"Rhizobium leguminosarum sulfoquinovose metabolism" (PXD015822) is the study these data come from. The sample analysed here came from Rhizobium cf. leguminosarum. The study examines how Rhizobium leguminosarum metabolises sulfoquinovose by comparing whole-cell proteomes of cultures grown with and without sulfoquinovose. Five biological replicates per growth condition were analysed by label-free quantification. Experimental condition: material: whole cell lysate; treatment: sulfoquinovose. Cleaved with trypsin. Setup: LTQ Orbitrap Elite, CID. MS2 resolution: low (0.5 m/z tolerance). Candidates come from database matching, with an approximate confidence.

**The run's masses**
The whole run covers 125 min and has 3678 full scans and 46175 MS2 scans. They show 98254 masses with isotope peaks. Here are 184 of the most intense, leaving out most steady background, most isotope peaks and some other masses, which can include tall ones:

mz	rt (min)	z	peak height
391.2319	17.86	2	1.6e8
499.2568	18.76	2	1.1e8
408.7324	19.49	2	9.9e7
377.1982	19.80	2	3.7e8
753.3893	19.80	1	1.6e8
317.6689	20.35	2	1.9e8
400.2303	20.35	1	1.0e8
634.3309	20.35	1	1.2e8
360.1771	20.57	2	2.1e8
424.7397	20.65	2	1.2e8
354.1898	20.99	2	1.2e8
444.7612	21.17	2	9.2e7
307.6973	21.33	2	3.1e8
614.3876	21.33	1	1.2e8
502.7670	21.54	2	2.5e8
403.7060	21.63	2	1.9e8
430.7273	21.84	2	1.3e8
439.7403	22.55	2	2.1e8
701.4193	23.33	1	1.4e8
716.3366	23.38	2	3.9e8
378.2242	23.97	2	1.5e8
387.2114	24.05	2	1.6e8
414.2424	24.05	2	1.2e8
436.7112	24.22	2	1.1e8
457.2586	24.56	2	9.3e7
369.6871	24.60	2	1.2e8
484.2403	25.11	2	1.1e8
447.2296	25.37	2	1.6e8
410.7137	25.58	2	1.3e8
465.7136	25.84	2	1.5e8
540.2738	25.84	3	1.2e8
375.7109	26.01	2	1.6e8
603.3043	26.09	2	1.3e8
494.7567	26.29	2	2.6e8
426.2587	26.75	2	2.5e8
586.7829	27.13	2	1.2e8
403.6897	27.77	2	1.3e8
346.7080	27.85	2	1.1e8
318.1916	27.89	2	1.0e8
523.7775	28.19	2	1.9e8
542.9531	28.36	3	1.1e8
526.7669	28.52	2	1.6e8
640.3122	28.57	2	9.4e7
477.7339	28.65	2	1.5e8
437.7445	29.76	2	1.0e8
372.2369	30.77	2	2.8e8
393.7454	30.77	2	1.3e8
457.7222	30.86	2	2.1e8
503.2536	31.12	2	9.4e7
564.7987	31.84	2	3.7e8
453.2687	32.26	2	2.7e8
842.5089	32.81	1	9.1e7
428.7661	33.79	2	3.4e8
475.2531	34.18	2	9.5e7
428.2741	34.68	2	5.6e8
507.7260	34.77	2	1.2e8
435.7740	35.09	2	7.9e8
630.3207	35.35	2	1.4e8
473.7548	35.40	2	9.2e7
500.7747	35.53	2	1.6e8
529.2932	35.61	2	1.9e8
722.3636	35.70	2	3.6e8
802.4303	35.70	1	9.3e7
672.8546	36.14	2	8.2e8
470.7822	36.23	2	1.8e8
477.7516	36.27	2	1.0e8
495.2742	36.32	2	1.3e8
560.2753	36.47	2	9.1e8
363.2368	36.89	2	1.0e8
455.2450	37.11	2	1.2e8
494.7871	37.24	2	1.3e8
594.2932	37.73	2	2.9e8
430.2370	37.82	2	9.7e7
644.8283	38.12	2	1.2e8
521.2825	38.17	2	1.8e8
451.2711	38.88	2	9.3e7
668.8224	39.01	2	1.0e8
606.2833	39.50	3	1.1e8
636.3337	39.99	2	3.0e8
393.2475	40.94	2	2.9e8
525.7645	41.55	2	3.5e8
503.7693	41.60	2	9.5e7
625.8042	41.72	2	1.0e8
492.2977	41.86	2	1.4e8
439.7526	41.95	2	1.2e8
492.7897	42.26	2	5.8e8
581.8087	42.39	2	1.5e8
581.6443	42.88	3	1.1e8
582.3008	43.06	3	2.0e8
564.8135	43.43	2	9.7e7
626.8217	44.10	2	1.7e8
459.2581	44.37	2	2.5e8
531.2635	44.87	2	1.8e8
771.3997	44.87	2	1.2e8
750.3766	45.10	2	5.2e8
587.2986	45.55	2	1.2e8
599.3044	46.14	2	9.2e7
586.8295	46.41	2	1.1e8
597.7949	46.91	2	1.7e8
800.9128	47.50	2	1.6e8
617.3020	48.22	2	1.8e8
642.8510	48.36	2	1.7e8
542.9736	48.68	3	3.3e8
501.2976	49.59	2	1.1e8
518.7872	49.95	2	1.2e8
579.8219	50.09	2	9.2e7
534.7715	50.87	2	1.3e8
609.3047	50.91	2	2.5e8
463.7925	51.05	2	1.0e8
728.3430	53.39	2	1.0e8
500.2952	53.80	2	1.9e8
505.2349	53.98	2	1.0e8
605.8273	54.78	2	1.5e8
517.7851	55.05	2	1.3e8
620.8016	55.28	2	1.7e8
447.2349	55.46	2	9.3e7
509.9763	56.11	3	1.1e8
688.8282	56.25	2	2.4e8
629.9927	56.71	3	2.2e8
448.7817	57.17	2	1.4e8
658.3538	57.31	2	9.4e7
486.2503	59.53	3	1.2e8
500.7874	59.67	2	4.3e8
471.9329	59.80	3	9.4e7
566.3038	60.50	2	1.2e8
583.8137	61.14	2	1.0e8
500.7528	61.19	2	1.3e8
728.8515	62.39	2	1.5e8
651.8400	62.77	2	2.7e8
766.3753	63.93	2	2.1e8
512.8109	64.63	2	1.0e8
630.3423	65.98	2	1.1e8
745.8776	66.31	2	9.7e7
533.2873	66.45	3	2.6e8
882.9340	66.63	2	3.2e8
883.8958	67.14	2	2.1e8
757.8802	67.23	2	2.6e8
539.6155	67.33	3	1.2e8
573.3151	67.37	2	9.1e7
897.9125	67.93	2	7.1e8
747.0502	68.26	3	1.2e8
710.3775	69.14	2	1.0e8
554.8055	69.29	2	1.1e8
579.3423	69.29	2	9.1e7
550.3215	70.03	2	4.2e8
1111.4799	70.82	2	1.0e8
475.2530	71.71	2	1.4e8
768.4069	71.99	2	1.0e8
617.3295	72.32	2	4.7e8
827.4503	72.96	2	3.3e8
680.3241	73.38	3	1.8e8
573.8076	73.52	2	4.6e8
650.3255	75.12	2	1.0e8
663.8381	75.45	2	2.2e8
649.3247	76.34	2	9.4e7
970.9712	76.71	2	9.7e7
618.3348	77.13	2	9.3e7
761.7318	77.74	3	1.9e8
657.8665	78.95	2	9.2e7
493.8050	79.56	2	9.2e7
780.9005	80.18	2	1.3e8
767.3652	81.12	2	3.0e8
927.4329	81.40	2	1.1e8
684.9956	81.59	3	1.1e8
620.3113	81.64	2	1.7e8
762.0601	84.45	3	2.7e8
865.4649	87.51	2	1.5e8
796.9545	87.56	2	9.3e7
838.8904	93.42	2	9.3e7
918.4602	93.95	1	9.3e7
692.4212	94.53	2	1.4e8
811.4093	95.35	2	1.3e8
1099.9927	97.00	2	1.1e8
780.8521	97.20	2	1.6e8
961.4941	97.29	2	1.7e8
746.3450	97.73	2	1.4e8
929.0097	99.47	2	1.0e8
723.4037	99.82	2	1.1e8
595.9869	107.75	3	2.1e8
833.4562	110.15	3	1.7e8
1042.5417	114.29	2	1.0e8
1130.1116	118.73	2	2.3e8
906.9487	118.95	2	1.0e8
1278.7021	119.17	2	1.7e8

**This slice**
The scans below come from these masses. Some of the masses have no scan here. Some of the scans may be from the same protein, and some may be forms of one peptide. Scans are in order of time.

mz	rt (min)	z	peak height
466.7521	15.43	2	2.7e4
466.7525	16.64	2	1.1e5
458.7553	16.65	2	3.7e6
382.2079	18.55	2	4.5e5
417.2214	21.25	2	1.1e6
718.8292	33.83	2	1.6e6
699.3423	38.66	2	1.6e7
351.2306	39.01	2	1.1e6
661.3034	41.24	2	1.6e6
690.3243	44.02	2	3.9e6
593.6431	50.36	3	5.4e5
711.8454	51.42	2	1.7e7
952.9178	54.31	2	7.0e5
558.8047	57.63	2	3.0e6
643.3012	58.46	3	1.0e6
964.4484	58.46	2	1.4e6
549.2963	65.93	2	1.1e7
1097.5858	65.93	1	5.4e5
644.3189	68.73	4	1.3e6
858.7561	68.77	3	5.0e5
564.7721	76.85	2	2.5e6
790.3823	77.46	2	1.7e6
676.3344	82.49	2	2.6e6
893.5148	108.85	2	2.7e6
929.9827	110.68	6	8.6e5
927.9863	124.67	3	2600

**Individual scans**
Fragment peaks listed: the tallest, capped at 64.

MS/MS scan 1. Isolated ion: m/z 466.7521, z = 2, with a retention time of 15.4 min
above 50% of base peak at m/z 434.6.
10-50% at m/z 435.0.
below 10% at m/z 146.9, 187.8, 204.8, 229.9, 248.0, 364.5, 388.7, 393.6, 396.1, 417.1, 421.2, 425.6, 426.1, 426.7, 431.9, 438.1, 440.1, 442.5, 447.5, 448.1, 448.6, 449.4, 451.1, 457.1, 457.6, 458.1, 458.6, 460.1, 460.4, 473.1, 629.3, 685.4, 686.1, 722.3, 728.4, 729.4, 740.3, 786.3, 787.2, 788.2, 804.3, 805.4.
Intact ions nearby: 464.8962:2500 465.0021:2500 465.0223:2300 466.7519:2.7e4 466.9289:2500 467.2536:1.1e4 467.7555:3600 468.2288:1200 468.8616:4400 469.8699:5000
Peptide: GM[Oxidation]VRPQTK
Chance of being right: 0.90
Source protein: 3-hydroxyacyl-[acyl-carrier-protein] dehydratase FabA (A4U53_27220, A0A179BIV4, Rhizobium leguminosarum)
Identified fragments:
b2	204.8
parent-H2O++	457.6
b4	460.1
y4	473.1
y5	629.3
b6	685.4
y6	728.4
y6 13C	729.4
b7	786.3
b7 13C	787.2

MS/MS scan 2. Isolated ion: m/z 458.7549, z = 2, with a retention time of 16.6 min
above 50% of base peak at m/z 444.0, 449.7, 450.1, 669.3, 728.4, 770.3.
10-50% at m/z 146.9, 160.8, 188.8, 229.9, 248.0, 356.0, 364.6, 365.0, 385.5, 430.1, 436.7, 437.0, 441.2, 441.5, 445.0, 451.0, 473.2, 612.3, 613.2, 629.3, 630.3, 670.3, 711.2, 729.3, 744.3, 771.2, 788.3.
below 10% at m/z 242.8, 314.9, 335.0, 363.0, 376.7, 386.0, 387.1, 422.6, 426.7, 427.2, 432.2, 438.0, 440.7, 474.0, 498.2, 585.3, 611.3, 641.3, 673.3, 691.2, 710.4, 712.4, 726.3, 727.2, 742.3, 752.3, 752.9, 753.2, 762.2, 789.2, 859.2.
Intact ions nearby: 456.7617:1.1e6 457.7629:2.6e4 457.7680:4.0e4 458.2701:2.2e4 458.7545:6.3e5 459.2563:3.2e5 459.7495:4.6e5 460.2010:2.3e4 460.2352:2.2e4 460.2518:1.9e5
Relative to scan 1, this peptide measures about 15.99 Da lighter. Shared peaks include that scan's y4, y5 and y6. Moved by the same mass: scan 1's b4 to 444.0, b6 to 669.3, b7 to 770.3.
Peptide: GMVRPQTK
Chance of being right: 0.99
Source protein: 3-hydroxyacyl-[acyl-carrier-protein] dehydratase FabA (A4U53_27220, A0A179BIV4, Rhizobium leguminosarum)
Identified fragments:
y1	146.9
y2	248.0
y6++	364.6
b4-NH3	427.2
y7++	430.1
b4	444.0
b4 13C	445.0
parent-H2O++	449.7
y4	473.2
y4 13C	474.0
y5-H2O	611.3
y5-NH3	612.3
y5	629.3
y5 13C	630.3
a6	641.3
b6	669.3
b6 13C	670.3
y6-H2O	710.4
y6	728.4
y6 13C	729.3
a7	742.3
b7-H2O	752.3
b7	770.3
b7 13C	771.2

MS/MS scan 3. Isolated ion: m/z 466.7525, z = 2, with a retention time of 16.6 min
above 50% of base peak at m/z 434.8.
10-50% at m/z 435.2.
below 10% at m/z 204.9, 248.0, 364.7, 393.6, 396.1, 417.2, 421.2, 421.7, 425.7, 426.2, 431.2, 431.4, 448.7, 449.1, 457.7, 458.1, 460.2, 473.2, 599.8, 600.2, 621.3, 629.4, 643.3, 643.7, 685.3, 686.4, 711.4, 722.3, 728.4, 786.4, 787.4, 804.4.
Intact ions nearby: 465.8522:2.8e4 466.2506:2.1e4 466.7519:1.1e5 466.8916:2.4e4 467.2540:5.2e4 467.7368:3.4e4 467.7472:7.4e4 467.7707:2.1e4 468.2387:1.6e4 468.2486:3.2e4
The same precursor as scan 1. Recurring here: that scan's b4, b6, b7, y4, y5 and y6.
Peptide: GM[Oxidation]VRPQTK
Chance of being right: 0.90
Source protein: 3-hydroxyacyl-[acyl-carrier-protein] dehydratase FabA (A4U53_27220, A0A179BIV4, Rhizobium leguminosarum)
Identified fragments:
parent-H2O++	457.7
b4	460.2
y4	473.2
y5	629.4
b6	685.3
b6 13C	686.4
y6	728.4
b7	786.4
b7 13C	787.4

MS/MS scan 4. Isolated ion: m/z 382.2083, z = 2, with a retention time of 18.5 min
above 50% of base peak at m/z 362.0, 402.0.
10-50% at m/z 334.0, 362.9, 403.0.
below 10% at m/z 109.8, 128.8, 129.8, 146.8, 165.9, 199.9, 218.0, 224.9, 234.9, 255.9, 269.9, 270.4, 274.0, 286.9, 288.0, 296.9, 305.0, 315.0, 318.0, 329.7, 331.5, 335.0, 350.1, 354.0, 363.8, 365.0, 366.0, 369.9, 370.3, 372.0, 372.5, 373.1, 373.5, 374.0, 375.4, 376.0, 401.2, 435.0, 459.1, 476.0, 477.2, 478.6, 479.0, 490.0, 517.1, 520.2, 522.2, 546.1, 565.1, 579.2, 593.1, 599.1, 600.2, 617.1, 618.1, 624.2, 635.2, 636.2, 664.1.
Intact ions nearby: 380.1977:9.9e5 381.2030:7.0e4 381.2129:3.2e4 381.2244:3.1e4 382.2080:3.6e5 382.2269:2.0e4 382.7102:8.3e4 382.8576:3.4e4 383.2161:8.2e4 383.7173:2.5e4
Peptide: [Gln->pyro-Glu]-QLHPSAK
Chance of being right: 0.95
Source protein: ATPase (A4U53_11630, A0A179C0A4, Rhizobium leguminosarum)
Identified fragments:
H immonium	109.8
y1	146.8
y5++	269.9
y3	305.0
a3	334.0
b3	362.0
b3 13C	362.9
parent-H2O++	373.1
y4	402.0
y4 13C	403.0
b6-H2O	599.1
b6	617.1
b6 13C	618.1
y6-NH3	635.2
y6-NH3 13C	636.2

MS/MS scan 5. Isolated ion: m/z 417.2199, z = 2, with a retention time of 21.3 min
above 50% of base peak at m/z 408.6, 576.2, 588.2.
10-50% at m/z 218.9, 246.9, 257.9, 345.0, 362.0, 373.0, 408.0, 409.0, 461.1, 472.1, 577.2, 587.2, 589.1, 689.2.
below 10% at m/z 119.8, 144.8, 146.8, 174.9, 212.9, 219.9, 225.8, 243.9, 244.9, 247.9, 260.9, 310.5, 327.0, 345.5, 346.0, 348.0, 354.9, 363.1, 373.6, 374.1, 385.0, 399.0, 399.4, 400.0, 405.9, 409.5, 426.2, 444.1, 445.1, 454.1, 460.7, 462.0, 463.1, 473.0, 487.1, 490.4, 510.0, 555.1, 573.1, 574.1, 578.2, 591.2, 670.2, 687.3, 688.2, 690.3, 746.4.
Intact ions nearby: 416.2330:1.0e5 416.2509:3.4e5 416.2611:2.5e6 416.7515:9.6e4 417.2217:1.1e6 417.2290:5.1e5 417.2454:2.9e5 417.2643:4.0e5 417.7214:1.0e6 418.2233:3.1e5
Peptide: SGLDVTNK
Chance of being right: 0.99
Source protein: Histidinol-phosphatase (A4A59_06835, A0A154IRY5, Rhizobium leguminosarum)
Identified fragments:
b3	257.9
y2	260.9
y3	362.0
y3 13C	363.1
b4	373.0
parent-H2O++	408.0
b5-H2O	454.1
y4	461.1
y4 13C	462.0
b5	472.1
b5 13C	473.0
b6-H2O	555.1
b6	573.1
b6 13C	574.1
y5	576.2
y5 13C	577.2
b7-NH3	670.2
b7	687.3
y6	689.2
y6 13C	690.3
y7	746.4

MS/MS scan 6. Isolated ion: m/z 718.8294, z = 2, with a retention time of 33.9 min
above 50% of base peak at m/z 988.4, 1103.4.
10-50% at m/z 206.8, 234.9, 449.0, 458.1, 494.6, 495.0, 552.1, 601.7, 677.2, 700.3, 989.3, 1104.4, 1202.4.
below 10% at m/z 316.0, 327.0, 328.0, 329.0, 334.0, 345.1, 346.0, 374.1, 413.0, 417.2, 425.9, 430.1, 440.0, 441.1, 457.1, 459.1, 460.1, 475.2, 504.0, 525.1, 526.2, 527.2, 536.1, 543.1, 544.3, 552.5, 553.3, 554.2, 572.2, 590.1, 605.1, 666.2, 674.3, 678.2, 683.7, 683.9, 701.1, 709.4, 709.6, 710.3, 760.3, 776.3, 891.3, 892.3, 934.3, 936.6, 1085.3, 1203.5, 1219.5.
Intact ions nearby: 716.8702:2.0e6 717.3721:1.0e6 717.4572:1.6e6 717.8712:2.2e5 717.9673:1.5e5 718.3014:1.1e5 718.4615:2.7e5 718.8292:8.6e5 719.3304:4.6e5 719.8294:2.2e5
Peptide: AYVDPDVSDAGEAK
Chance of being right: 0.99
Source protein: Sodium:solute symporter (A4A59_09645, A0A154IPK3, Rhizobium leguminosarum)
Identified fragments:
b2	234.9
b3-H2O	316.0
b3	334.0
b4	449.0
y5-H2O	457.1
y5-NH3	458.1
y5	475.2
y10++	494.6
y11++	552.1
y6-H2O	572.2
y6	590.1
y12++	601.7
y7	677.2
y7 13C	678.2
b7	760.3
y8	776.3
y9	891.3
y9 13C	892.3
a9	934.3
y10	988.4
y10 13C	989.3
y11-H2O	1085.3
y11	1103.4
y11 13C	1104.4
y12	1202.4
y12 13C	1203.5
b12	1219.5

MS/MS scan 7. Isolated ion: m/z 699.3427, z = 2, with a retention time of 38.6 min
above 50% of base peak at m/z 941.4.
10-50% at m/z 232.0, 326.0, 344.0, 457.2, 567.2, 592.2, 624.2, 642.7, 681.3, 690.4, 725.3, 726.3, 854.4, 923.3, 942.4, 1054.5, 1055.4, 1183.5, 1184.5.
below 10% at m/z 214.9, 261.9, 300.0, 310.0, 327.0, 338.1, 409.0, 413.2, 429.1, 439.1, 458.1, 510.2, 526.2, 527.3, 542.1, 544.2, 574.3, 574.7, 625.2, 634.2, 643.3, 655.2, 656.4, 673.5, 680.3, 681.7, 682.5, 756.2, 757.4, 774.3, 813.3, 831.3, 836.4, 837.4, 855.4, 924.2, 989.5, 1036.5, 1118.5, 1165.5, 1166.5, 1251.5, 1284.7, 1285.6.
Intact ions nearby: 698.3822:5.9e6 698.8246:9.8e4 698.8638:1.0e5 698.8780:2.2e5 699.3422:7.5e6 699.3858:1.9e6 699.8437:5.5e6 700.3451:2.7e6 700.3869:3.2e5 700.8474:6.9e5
Peptide: ITEISETGGTFDK
Chance of being right: 0.99
Source protein: 3-hydroxyacyl-[acyl-carrier-protein] dehydratase FabA (A4U53_27220, A0A179BIV4, Rhizobium leguminosarum)
Identified fragments:
b3-H2O	326.0
b3	344.0
y3	409.0
a4	429.1
b4-H2O	439.1
b4	457.2
b4 13C	458.1
y4	510.2
b5-H2O	526.2
b5	544.2
y5	567.2
y11++	592.2
y6	624.2
y6 13C	625.2
y12++	642.7
b6-H2O	655.2
parent-H2O++	690.4
y7	725.3
y7 13C	726.3
b7-H2O	756.2
b7-H2O 13C	757.4
b7	774.3
b8-H2O	813.3
b8	831.3
y8-H2O	836.4
y8	854.4
y8 13C	855.4
y9-H2O	923.3
y9-H2O 13C	924.2
y9	941.4
y9 13C	942.4
b10	989.5
y10-H2O	1036.5
y10	1054.5
y10 13C	1055.4
b11-H2O	1118.5
y11-H2O	1165.5
y11-NH3	1166.5
y11	1183.5
y11 13C	1184.5
b12	1251.5

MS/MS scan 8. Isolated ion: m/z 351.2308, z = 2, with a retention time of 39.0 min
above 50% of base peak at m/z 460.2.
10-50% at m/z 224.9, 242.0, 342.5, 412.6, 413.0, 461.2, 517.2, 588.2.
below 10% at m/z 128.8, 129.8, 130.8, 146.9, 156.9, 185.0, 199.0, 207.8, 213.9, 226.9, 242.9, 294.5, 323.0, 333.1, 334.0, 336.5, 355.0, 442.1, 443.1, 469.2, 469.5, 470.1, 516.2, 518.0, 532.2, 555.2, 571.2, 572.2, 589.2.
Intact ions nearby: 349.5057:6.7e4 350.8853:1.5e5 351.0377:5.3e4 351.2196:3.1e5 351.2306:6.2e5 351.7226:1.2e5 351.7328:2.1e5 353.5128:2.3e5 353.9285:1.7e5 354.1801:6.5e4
Peptide: IALGSLK
Chance of being right: 0.40
Also possible: LAGLLSK, probability 0.05; LAGLISK, probability 0.05
Identified fragments, taking the likeliest candidate:
y1	146.9
b2	185.0
y2-H2O	242.0
b5	442.1
y5	517.2
y5 13C	518.0
y6-NH3	571.2
y6-NH3 13C	572.2
y6	588.2
y6 13C	589.2

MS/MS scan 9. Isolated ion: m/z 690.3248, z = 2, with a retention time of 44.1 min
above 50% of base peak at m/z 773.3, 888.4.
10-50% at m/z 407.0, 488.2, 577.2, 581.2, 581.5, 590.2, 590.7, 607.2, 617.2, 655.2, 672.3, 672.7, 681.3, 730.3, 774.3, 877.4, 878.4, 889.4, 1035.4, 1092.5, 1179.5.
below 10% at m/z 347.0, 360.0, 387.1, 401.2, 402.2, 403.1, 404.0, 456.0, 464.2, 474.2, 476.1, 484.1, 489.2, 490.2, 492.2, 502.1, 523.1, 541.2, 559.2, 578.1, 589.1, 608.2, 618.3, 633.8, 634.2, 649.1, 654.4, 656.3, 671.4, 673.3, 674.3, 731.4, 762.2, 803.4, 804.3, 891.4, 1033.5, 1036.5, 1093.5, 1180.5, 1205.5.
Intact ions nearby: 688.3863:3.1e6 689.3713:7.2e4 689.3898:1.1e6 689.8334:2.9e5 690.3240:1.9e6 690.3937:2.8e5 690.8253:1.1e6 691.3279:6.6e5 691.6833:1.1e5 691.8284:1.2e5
Peptide: LSSGFDPVTEGDR
Chance of being right: 0.99
Source protein: Histidinol-phosphatase (A4A59_06835, A0A154IRY5, Rhizobium leguminosarum)
Identified fragments:
y3	347.0
a5	464.2
b5-H2O	474.2
y4	476.1
b5	492.2
y5-H2O	559.2
y5	577.2
y5 13C	578.1
y11-H2O++	581.2
b6-H2O	589.1
y11++	590.2
b6	607.2
b6 13C	608.2
y12++	633.8
parent-H2O++	681.3
y7	773.3
y7 13C	774.3
b8	803.4
b8 13C	804.3
y8	888.4
y8 13C	889.4
b10	1033.5
y9	1035.4
y9 13C	1036.5
y10	1092.5
y10 13C	1093.5
y11	1179.5
y11 13C	1180.5
b12	1205.5

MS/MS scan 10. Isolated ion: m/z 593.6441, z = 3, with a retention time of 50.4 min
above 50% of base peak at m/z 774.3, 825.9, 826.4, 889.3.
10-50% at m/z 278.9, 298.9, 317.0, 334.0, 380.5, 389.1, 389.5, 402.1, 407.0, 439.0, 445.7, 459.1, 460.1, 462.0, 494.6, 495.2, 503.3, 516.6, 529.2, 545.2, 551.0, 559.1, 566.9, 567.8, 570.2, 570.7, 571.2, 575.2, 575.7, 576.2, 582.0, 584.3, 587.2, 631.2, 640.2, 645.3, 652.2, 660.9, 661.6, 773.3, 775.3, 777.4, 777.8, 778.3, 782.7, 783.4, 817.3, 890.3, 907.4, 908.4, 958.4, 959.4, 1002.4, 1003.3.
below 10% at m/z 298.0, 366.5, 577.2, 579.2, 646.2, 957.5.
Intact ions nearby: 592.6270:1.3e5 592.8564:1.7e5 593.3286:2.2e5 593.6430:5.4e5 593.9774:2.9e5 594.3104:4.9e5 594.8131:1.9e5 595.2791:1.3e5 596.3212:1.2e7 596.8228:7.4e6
Peptide: KPETLAHIDEWGLGGR
Chance of being right: 0.99
Source protein: Sodium:solute symporter (A4A59_09645, A0A154IPK3, Rhizobium leguminosarum)
Identified fragments:
b7++	389.1
y4	402.1
y5	459.1
y5 13C	460.1
b9++	503.3
y15+++	551.0
b10++	567.8
y10++	570.2
b6	640.2
y6	645.3
y6 13C	646.2
b11++	660.9
y7	774.3
y7 13C	775.3
y14++	777.8
y15++	825.9
y8	889.3
y8 13C	890.3
y9	1002.4
y9 13C	1003.3

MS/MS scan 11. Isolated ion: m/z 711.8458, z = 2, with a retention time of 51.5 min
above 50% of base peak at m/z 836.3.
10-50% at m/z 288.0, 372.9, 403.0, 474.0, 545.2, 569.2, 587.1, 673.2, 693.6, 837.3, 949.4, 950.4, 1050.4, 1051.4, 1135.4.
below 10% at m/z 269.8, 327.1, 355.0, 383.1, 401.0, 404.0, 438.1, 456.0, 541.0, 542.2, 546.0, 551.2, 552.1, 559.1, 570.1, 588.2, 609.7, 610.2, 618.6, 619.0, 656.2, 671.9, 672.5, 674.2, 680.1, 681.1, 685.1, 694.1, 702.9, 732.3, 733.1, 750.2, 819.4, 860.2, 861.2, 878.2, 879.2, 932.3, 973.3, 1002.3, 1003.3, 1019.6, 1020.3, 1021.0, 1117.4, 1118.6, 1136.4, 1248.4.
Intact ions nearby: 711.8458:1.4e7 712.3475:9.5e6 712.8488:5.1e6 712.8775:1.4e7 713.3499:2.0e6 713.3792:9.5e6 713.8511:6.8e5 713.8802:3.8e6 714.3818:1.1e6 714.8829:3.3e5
Peptide: ADGETIYQAADLR
Chance of being right: 0.99
Source protein: 3-hydroxyacyl-[acyl-carrier-protein] dehydratase FabA (A4U53_27220, A0A179BIV4, Rhizobium leguminosarum)
Identified fragments:
y2	288.0
b4-H2O	355.0
b4	372.9
y3	403.0
y3 13C	404.0
b5 or y4	474.0
y5	545.2
y5 13C	546.0
a6	559.1
b6-H2O	569.2
b6-H2O 13C	570.1
b6	587.1
b6 13C	588.2
y6-NH3	656.2
y6	673.2
y6 13C	674.2
parent-H2O++	702.9
b7-H2O	732.3
b7-H2O 13C	733.1
b7	750.2
y7	836.3
y7 13C	837.3
b8-H2O	860.2
b8	878.2
b8 13C	879.2
y8	949.4
y8 13C	950.4
b10-H2O	1002.3
b10	1020.3
y9	1050.4
y9 13C	1051.4
b11-H2O	1117.4
b11-H2O 13C	1118.6
b11	1135.4
b11 13C	1136.4
b12	1248.4

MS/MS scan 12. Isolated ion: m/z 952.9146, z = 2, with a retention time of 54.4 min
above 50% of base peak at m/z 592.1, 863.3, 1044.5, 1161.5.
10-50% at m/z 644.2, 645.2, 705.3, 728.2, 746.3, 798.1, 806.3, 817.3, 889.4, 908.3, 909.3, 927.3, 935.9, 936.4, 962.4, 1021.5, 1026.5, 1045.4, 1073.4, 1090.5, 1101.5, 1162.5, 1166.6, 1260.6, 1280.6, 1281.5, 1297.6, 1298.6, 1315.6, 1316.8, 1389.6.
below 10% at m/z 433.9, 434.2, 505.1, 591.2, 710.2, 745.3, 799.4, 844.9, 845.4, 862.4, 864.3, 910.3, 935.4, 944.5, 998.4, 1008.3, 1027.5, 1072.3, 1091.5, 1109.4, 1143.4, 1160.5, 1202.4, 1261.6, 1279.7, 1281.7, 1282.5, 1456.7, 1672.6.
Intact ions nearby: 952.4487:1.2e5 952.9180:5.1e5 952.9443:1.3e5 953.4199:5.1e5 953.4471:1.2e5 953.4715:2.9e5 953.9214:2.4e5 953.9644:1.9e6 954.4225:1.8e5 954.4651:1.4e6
Peptide: YFADQN[Deamidated]GSIYTGPEGER
Chance of being right: 0.40
Source protein: Histidinol-phosphatase (A4A59_06835, A0A154IRY5, Rhizobium leguminosarum), if the peptide is right
Identified fragments:
y6	644.2
y7-NH3	728.2
y7	745.3
y8	908.3
y9	1021.5
b10-NH3	1143.4
b10	1160.5
y12	1280.6
y12 13C	1281.5

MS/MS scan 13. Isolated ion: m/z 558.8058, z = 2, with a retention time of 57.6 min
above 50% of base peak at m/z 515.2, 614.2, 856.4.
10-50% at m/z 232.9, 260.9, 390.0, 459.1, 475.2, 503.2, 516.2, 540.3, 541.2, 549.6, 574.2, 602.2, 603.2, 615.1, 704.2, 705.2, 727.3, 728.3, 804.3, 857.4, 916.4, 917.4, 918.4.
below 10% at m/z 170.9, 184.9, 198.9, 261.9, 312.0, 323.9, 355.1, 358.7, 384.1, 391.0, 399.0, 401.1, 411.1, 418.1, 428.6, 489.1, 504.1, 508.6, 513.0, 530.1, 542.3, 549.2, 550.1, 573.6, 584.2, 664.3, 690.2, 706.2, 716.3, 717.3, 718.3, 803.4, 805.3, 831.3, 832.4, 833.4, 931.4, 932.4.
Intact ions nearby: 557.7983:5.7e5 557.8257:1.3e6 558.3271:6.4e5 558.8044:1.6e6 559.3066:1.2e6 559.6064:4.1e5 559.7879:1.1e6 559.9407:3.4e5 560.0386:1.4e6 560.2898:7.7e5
Peptide: FLEIVPNER
Chance of being right: 0.80
Source protein: ATPase (A4U53_11630, A0A179C0A4, Rhizobium leguminosarum), if the peptide is right
Identified fragments:
a2	232.9
b2	260.9
b3	390.0
b3 13C	391.0
y3-NH3	401.1
y3	418.1
y7++	428.6
a4	475.2
b4	503.2
b4 13C	504.1
y4	515.2
y4 13C	516.2
parent-H2O++	549.6
b5-H2O	584.2
b5	602.2
b5 13C	603.2
y5	614.2
y5 13C	615.1
y6	727.3
y6 13C	728.3
y7	856.4
y7 13C	857.4

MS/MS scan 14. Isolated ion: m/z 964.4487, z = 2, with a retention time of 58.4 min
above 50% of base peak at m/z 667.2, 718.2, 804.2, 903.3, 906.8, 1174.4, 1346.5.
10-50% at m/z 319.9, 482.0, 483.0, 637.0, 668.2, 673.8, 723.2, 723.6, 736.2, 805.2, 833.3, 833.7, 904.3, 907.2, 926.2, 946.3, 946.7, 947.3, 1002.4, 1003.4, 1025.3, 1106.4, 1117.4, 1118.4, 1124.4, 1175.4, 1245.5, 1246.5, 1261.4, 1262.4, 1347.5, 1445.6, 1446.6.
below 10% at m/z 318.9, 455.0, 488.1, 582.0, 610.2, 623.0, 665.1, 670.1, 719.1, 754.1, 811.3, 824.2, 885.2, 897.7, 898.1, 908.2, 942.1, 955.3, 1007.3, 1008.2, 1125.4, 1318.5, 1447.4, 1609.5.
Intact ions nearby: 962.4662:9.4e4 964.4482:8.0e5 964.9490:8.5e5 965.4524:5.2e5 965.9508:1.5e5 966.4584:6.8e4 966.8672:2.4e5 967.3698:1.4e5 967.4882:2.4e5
Peptide: DFGYVTAGDVVHGQYGSR
Chance of being right: 0.99
Source protein: Sodium:solute symporter (A4A59_09645, A0A154IPK3, Rhizobium leguminosarum)
Identified fragments:
y3	318.9
b3	319.9
a4	455.0
y4	482.0
b4	483.0
b5	582.0
y5	610.2
y6	667.2
y6 13C	668.2
y13++	673.8
y14++	723.2
b7-H2O	736.2
b7	754.1
y7	804.2
y7 13C	805.2
b8	811.3
y16++	833.3
y8-H2O	885.2
y8	903.3
y8 13C	904.3
y17++	906.8
b9	926.2
parent-H2O++	955.3
y9	1002.4
y9 13C	1003.4
b10-H2O	1007.3
b10-H2O 13C	1008.2
b10	1025.3
b11-H2O	1106.4
y10	1117.4
y10 13C	1118.4
b11	1124.4
b11 13C	1125.4
y11	1174.4
y11 13C	1175.4
y12	1245.5
y12 13C	1246.5
b12	1261.4
b12 13C	1262.4
b13	1318.5
y13	1346.5
y13 13C	1347.5
y14	1445.6
b14	1446.6
b14 13C	1447.4
b15	1609.5

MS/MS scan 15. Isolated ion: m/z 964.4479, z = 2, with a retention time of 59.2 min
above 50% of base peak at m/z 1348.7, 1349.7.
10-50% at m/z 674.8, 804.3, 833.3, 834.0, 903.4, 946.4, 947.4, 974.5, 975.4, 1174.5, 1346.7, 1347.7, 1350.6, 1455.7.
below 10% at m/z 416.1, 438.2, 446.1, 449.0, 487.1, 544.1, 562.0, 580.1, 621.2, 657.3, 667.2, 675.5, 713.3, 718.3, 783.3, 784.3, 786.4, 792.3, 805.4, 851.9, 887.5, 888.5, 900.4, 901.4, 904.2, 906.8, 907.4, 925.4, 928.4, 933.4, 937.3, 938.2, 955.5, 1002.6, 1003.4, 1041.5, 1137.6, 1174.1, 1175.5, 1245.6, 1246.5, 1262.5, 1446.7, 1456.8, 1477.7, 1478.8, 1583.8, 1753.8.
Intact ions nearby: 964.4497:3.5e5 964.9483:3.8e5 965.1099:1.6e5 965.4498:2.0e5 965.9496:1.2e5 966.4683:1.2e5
The same precursor as scan 14. Recurring here: that scan's b14, y6, y7, y8, y11, y12, y13 and y16++.
Peptide: DFGYVTAGDVVHGQYGSR
Chance of being right: 0.90
Source protein: Sodium:solute symporter (A4A59_09645, A0A154IPK3, Rhizobium leguminosarum)
Identified fragments:
y6	667.2
a8	783.3
y7	804.3
y7 13C	805.4
y16++	833.3
y8	903.4
y8 13C	904.2
y17++	907.4
parent-H2O++	955.5
y11	1174.5
y11 13C	1175.5
y12	1245.6
y13	1346.7
y13 13C	1347.7
b14	1446.7
b17	1753.8

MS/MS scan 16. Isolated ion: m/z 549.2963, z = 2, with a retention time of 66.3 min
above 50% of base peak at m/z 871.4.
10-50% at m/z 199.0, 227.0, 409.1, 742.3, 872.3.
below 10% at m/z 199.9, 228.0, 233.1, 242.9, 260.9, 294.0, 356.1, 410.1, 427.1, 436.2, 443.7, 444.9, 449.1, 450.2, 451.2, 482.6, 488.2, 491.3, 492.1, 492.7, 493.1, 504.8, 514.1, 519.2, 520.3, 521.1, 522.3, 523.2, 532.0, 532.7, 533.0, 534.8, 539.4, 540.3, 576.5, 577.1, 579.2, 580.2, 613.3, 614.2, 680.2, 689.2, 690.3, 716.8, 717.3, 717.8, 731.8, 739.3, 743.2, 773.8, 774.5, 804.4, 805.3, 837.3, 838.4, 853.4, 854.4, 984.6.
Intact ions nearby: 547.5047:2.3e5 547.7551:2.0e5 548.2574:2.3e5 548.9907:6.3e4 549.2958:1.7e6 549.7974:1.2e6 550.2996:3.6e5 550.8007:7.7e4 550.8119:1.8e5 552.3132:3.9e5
Peptide: LIEYGIDFK
Chance of being right: 0.99
Source protein: 3-hydroxyacyl-[acyl-carrier-protein] dehydratase FabA (A4U53_27220, A0A179BIV4, Rhizobium leguminosarum)
Identified fragments:
a2	199.0
b2	227.0
y2	294.0
b3	356.1
y3	409.1
y3 13C	410.1
y8++	492.7
b4	519.2
b4 13C	520.3
y4	522.3
parent-H2O++	540.3
y5	579.2
y5 13C	580.2
y6	742.3
y6 13C	743.2
b7	804.4
b7 13C	805.3
y7-H2O	853.4
y7-H2O 13C	854.4
y7	871.4
y7 13C	872.3

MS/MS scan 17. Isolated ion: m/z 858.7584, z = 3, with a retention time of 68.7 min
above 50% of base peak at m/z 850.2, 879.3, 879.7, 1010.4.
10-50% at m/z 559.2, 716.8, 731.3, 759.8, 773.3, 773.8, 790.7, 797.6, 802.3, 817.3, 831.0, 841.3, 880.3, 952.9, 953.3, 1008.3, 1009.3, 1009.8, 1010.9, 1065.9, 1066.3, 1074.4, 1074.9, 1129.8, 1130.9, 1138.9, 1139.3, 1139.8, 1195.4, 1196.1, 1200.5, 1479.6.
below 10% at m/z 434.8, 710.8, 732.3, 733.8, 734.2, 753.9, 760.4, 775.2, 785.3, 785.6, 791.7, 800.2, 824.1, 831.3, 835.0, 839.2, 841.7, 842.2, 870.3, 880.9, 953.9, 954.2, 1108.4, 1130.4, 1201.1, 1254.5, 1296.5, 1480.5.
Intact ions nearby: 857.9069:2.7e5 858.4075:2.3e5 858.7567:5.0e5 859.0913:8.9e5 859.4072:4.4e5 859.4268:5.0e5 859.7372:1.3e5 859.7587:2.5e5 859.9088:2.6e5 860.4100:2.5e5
Peptide: ALIEENFPGHGILGEEHGDVGLDR
Chance of being right: 0.99
Source protein: a variant or close relative of Histidinol-phosphatase (A4A59_06835, A0A154IRY5, Rhizobium leguminosarum)
Identified fragments:
y8++	434.8
y5	559.2
y7	731.3
y7 13C	732.3
y14++	733.8
y21+++	759.8
y22+++	797.6
y15++	802.3
b7	817.3
y16++	831.0
y17-H2O++	870.3
y17++	879.7
y18++	952.9
y19++	1010.4
y20++	1074.9
y21++	1139.3
y22++	1195.4
b23++	1200.5
y12	1296.5

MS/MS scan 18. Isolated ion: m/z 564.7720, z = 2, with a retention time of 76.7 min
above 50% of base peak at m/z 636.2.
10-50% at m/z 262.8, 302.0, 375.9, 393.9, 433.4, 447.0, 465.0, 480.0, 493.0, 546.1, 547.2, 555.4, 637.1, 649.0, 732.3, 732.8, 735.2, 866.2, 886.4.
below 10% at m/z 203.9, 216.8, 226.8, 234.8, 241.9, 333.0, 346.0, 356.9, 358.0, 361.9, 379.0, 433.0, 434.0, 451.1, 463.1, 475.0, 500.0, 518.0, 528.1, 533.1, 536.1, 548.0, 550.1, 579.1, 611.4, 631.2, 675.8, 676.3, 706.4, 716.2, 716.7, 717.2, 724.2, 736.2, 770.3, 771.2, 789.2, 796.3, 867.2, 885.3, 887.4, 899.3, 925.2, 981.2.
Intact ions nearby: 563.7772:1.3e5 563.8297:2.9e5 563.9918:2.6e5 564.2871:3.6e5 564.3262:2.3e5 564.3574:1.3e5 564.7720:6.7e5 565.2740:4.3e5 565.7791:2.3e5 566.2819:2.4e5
Peptide: FDMVGVFEGK
Chance of being right: 0.99
Source protein: ATPase (A4U53_11630, A0A179C0A4, Rhizobium leguminosarum)
Identified fragments:
y2	203.9
a2	234.8
b2	262.8
y3	333.0
b3-H2O	375.9
b3	393.9
y8++	433.4
a4	465.0
b4-H2O	475.0
y4	480.0
b4	493.0
b5	550.1
parent-H2O++	555.4
y5	579.1
b6-H2O	631.2
y6	636.2
y6 13C	637.1
b6	649.0
y7	735.2
y7 13C	736.2
b7	796.3
y8	866.2
y8 13C	867.2
b8	925.2
y9	981.2

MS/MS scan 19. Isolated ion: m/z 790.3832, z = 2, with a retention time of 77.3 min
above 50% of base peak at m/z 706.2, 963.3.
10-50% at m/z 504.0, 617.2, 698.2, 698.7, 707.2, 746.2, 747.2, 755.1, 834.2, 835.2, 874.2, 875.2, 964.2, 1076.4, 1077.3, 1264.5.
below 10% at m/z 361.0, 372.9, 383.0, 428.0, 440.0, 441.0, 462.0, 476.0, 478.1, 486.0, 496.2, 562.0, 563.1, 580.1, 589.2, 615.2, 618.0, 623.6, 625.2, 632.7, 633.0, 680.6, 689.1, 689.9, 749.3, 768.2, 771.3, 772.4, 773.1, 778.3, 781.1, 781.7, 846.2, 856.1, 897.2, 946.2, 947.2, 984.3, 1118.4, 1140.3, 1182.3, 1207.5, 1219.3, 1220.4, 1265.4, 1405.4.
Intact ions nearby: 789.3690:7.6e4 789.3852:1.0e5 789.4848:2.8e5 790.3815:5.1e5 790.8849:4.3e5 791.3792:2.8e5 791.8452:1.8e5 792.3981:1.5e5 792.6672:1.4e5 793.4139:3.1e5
Peptide: AIMGMIEQPFTGER
Chance of being right: 0.99
Source protein: Histidinol-phosphatase (A4A59_06835, A0A154IRY5, Rhizobium leguminosarum)
Identified fragments:
y3	361.0
b4	372.9
y4	462.0
a5	476.0
b5-H2O	486.0
b5	504.0
a6	589.2
b6	617.2
b6 13C	618.0
y11++	633.0
y12++	698.2
y6	706.2
y6 13C	707.2
b7	746.2
b7 13C	747.2
y13++	755.1
y7	834.2
y7 13C	835.2
b8	874.2
b8 13C	875.2
y8-NH3	946.2
y8	963.3
y8 13C	964.2
y9	1076.4
y9 13C	1077.3
b10	1118.4
y10	1207.5
b11	1219.3
y11	1264.5
y11 13C	1265.4
b13	1405.4

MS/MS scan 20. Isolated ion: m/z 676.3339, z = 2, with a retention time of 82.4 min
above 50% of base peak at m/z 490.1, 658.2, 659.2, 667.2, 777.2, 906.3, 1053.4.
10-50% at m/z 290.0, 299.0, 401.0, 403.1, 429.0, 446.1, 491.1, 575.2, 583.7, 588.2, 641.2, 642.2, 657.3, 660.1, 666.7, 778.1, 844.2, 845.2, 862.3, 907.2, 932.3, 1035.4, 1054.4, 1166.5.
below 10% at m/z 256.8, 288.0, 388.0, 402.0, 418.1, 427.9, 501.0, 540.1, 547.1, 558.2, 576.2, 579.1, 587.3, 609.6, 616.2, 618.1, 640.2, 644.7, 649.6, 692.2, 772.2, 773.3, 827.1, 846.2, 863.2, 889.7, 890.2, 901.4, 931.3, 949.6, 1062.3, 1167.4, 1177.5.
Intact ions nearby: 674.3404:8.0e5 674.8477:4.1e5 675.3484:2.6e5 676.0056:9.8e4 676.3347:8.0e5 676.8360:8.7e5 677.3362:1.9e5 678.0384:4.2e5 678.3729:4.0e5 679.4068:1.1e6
Peptide: ANLFETWSLDR
Chance of being right: 0.99
Source protein: ATPase (A4U53_11630, A0A179C0A4, Rhizobium leguminosarum)
Identified fragments:
y2	290.0
b3	299.0
y3	403.1
a4	418.1
b4-NH3	429.0
b4	446.1
y4	490.1
y4 13C	491.1
a5	547.1
b5-NH3	558.2
b5	575.2
b5 13C	576.2
y9++	583.7
y10++	641.2
b6-H2O	658.2
parent-H2O++	667.2
y6	777.2
y6 13C	778.1
b7-H2O	844.2
b7-NH3	845.2
b7-NH3 13C	846.2
b7	862.3
b7 13C	863.2
y7	906.3
y7 13C	907.2
b8-H2O	931.3
b8-NH3	932.3
y8-H2O	1035.4
y8	1053.4
y8 13C	1054.4
b9	1062.3
y9	1166.5
y9 13C	1167.4
b10	1177.5

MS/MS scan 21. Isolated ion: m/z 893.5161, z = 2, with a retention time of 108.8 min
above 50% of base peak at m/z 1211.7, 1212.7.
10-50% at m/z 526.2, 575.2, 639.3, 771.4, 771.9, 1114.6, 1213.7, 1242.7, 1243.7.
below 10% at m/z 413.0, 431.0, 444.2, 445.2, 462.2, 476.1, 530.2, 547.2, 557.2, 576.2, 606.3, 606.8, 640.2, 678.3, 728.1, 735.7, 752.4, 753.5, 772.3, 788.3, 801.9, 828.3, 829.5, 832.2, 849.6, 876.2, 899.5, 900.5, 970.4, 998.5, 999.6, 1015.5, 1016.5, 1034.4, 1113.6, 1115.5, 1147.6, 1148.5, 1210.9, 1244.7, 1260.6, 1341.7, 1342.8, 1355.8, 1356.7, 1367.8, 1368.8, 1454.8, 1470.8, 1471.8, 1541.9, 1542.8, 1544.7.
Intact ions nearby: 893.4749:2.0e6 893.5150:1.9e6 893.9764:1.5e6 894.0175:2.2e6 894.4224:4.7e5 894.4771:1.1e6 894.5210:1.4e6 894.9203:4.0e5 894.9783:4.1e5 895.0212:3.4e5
Peptide: AFISGVPVWGTLIGLQK
Chance of being right: 0.99
Source protein: Histidinol-phosphatase (A4A59_06835, A0A154IRY5, Rhizobium leguminosarum)
Identified fragments:
y4	445.2
b5	476.1
a6	547.2
b6-H2O	557.2
b6	575.2
b6 13C	576.2
y11++	606.3
b8	771.4
y8	829.5
y9-NH3	998.5
y9-NH3 13C	999.6
y9	1015.5
y9 13C	1016.5
y10	1114.6
b11	1115.5
y11	1211.7
y11 13C	1212.7
b13	1341.7
y13	1367.8
y13 13C	1368.8
y14	1454.8

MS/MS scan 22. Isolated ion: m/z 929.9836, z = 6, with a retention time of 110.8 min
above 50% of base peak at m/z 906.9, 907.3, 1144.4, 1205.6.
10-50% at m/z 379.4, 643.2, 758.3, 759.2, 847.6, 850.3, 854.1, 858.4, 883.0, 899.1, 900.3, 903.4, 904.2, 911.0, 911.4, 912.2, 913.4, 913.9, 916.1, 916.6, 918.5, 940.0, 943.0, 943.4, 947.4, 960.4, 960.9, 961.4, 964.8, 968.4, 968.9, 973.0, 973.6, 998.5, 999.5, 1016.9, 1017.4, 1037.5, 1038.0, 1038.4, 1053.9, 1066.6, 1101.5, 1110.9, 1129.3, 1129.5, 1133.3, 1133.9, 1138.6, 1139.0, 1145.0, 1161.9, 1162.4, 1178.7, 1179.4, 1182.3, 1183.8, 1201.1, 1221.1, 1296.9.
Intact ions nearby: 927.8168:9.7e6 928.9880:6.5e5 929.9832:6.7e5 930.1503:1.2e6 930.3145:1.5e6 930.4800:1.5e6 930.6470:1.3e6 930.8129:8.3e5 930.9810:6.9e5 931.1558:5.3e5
Peptide: unidentified

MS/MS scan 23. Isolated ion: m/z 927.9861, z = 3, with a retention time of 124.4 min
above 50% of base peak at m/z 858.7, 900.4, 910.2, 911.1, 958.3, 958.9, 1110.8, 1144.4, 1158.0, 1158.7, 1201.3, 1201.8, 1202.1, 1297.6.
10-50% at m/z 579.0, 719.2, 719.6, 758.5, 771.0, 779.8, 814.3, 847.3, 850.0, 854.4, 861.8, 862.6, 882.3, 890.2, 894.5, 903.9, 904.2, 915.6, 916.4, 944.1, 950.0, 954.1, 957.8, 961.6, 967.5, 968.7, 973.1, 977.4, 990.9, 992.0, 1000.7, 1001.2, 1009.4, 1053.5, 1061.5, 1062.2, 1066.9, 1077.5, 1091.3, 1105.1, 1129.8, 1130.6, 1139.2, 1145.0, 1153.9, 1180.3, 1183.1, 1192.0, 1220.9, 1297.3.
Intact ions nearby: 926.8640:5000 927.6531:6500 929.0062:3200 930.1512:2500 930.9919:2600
Peptide: unknown

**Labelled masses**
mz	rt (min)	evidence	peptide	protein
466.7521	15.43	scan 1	GM[Oxidation]VRPQTK	3-hydroxyacyl-[acyl-carrier-protein] dehydratase FabA (A0A179BIV4)
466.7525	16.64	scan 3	GM[Oxidation]VRPQTK	3-hydroxyacyl-[acyl-carrier-protein] dehydratase FabA (A0A179BIV4)
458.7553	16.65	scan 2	GMVRPQTK	3-hydroxyacyl-[acyl-carrier-protein] dehydratase FabA (A0A179BIV4)
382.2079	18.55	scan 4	[Gln->pyro-Glu]-QLHPSAK	ATPase (A0A179C0A4)
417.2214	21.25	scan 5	SGLDVTNK	Histidinol-phosphatase (A0A154IRY5)
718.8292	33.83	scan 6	AYVDPDVSDAGEAK	Sodium:solute symporter (A0A154IPK3)
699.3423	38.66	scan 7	ITEISETGGTFDK	3-hydroxyacyl-[acyl-carrier-protein] dehydratase FabA (A0A179BIV4)
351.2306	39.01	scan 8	IALGSLK (only a guess)	-
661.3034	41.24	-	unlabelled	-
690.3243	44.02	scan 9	LSSGFDPVTEGDR	Histidinol-phosphatase (A0A154IRY5)
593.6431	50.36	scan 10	KPETLAHIDEWGLGGR	Sodium:solute symporter (A0A154IPK3)
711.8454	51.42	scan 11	ADGETIYQAADLR	3-hydroxyacyl-[acyl-carrier-protein] dehydratase FabA (A0A179BIV4)
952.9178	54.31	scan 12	YFADQN[Deamidated]GSIYTGPEGER (only a guess)	Histidinol-phosphatase (A0A154IRY5), if the peptide is right
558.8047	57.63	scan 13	FLEIVPNER (uncertain)	ATPase (A0A179C0A4), if the peptide is right
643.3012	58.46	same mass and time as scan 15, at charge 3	DFGYVTAGDVVHGQYGSR	Sodium:solute symporter (A0A154IPK3)
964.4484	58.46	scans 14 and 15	DFGYVTAGDVVHGQYGSR	Sodium:solute symporter (A0A154IPK3)
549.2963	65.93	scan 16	LIEYGIDFK	3-hydroxyacyl-[acyl-carrier-protein] dehydratase FabA (A0A179BIV4)
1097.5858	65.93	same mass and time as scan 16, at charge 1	LIEYGIDFK	3-hydroxyacyl-[acyl-carrier-protein] dehydratase FabA (A0A179BIV4)
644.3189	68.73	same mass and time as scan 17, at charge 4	ALIEENFPGHGILGEEHGDVGLDR	a variant or close relative of Histidinol-phosphatase (A0A154IRY5)
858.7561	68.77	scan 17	ALIEENFPGHGILGEEHGDVGLDR	a variant or close relative of Histidinol-phosphatase (A0A154IRY5)
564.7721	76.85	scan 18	FDMVGVFEGK	ATPase (A0A179C0A4)
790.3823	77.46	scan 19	AIMGMIEQPFTGER	Histidinol-phosphatase (A0A154IRY5)
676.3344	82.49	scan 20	ANLFETWSLDR	ATPase (A0A179C0A4)
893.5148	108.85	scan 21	AFISGVPVWGTLIGLQK	Histidinol-phosphatase (A0A154IRY5)
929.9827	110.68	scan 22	unlabelled	-
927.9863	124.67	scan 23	unlabelled	-

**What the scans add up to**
- Scans 1, 2, 3, 7, 11 and 16: 4 peptides of 3-hydroxyacyl-[acyl-carrier-protein] dehydratase FabA (A4U53_27220, A0A179BIV4, Rhizobium leguminosarum). These scans cover residues 40-52, 116-132 and 150-162 of its 171 residues.
- Scans 4, 18 and 20: 3 peptides of ATPase (A4U53_11630, A0A179C0A4, Rhizobium leguminosarum). These scans cover residues 2-12, 63-72 and 126-132 of its 159 residues. Scan 13 may belong here too.
- Scans 5, 9, 17, 19 and 21: 5 peptides of Histidinol-phosphatase (A4A59_06835, A0A154IRY5, Rhizobium leguminosarum) or of its close relatives. Scan 12 may belong here too.
- Scans 6, 10, 14 and 15: 3 peptides of Sodium:solute symporter (A4A59_09645, A0A154IPK3, Rhizobium leguminosarum). These scans cover residues 32-47, 109-126 and 357-370 of its 491 residues.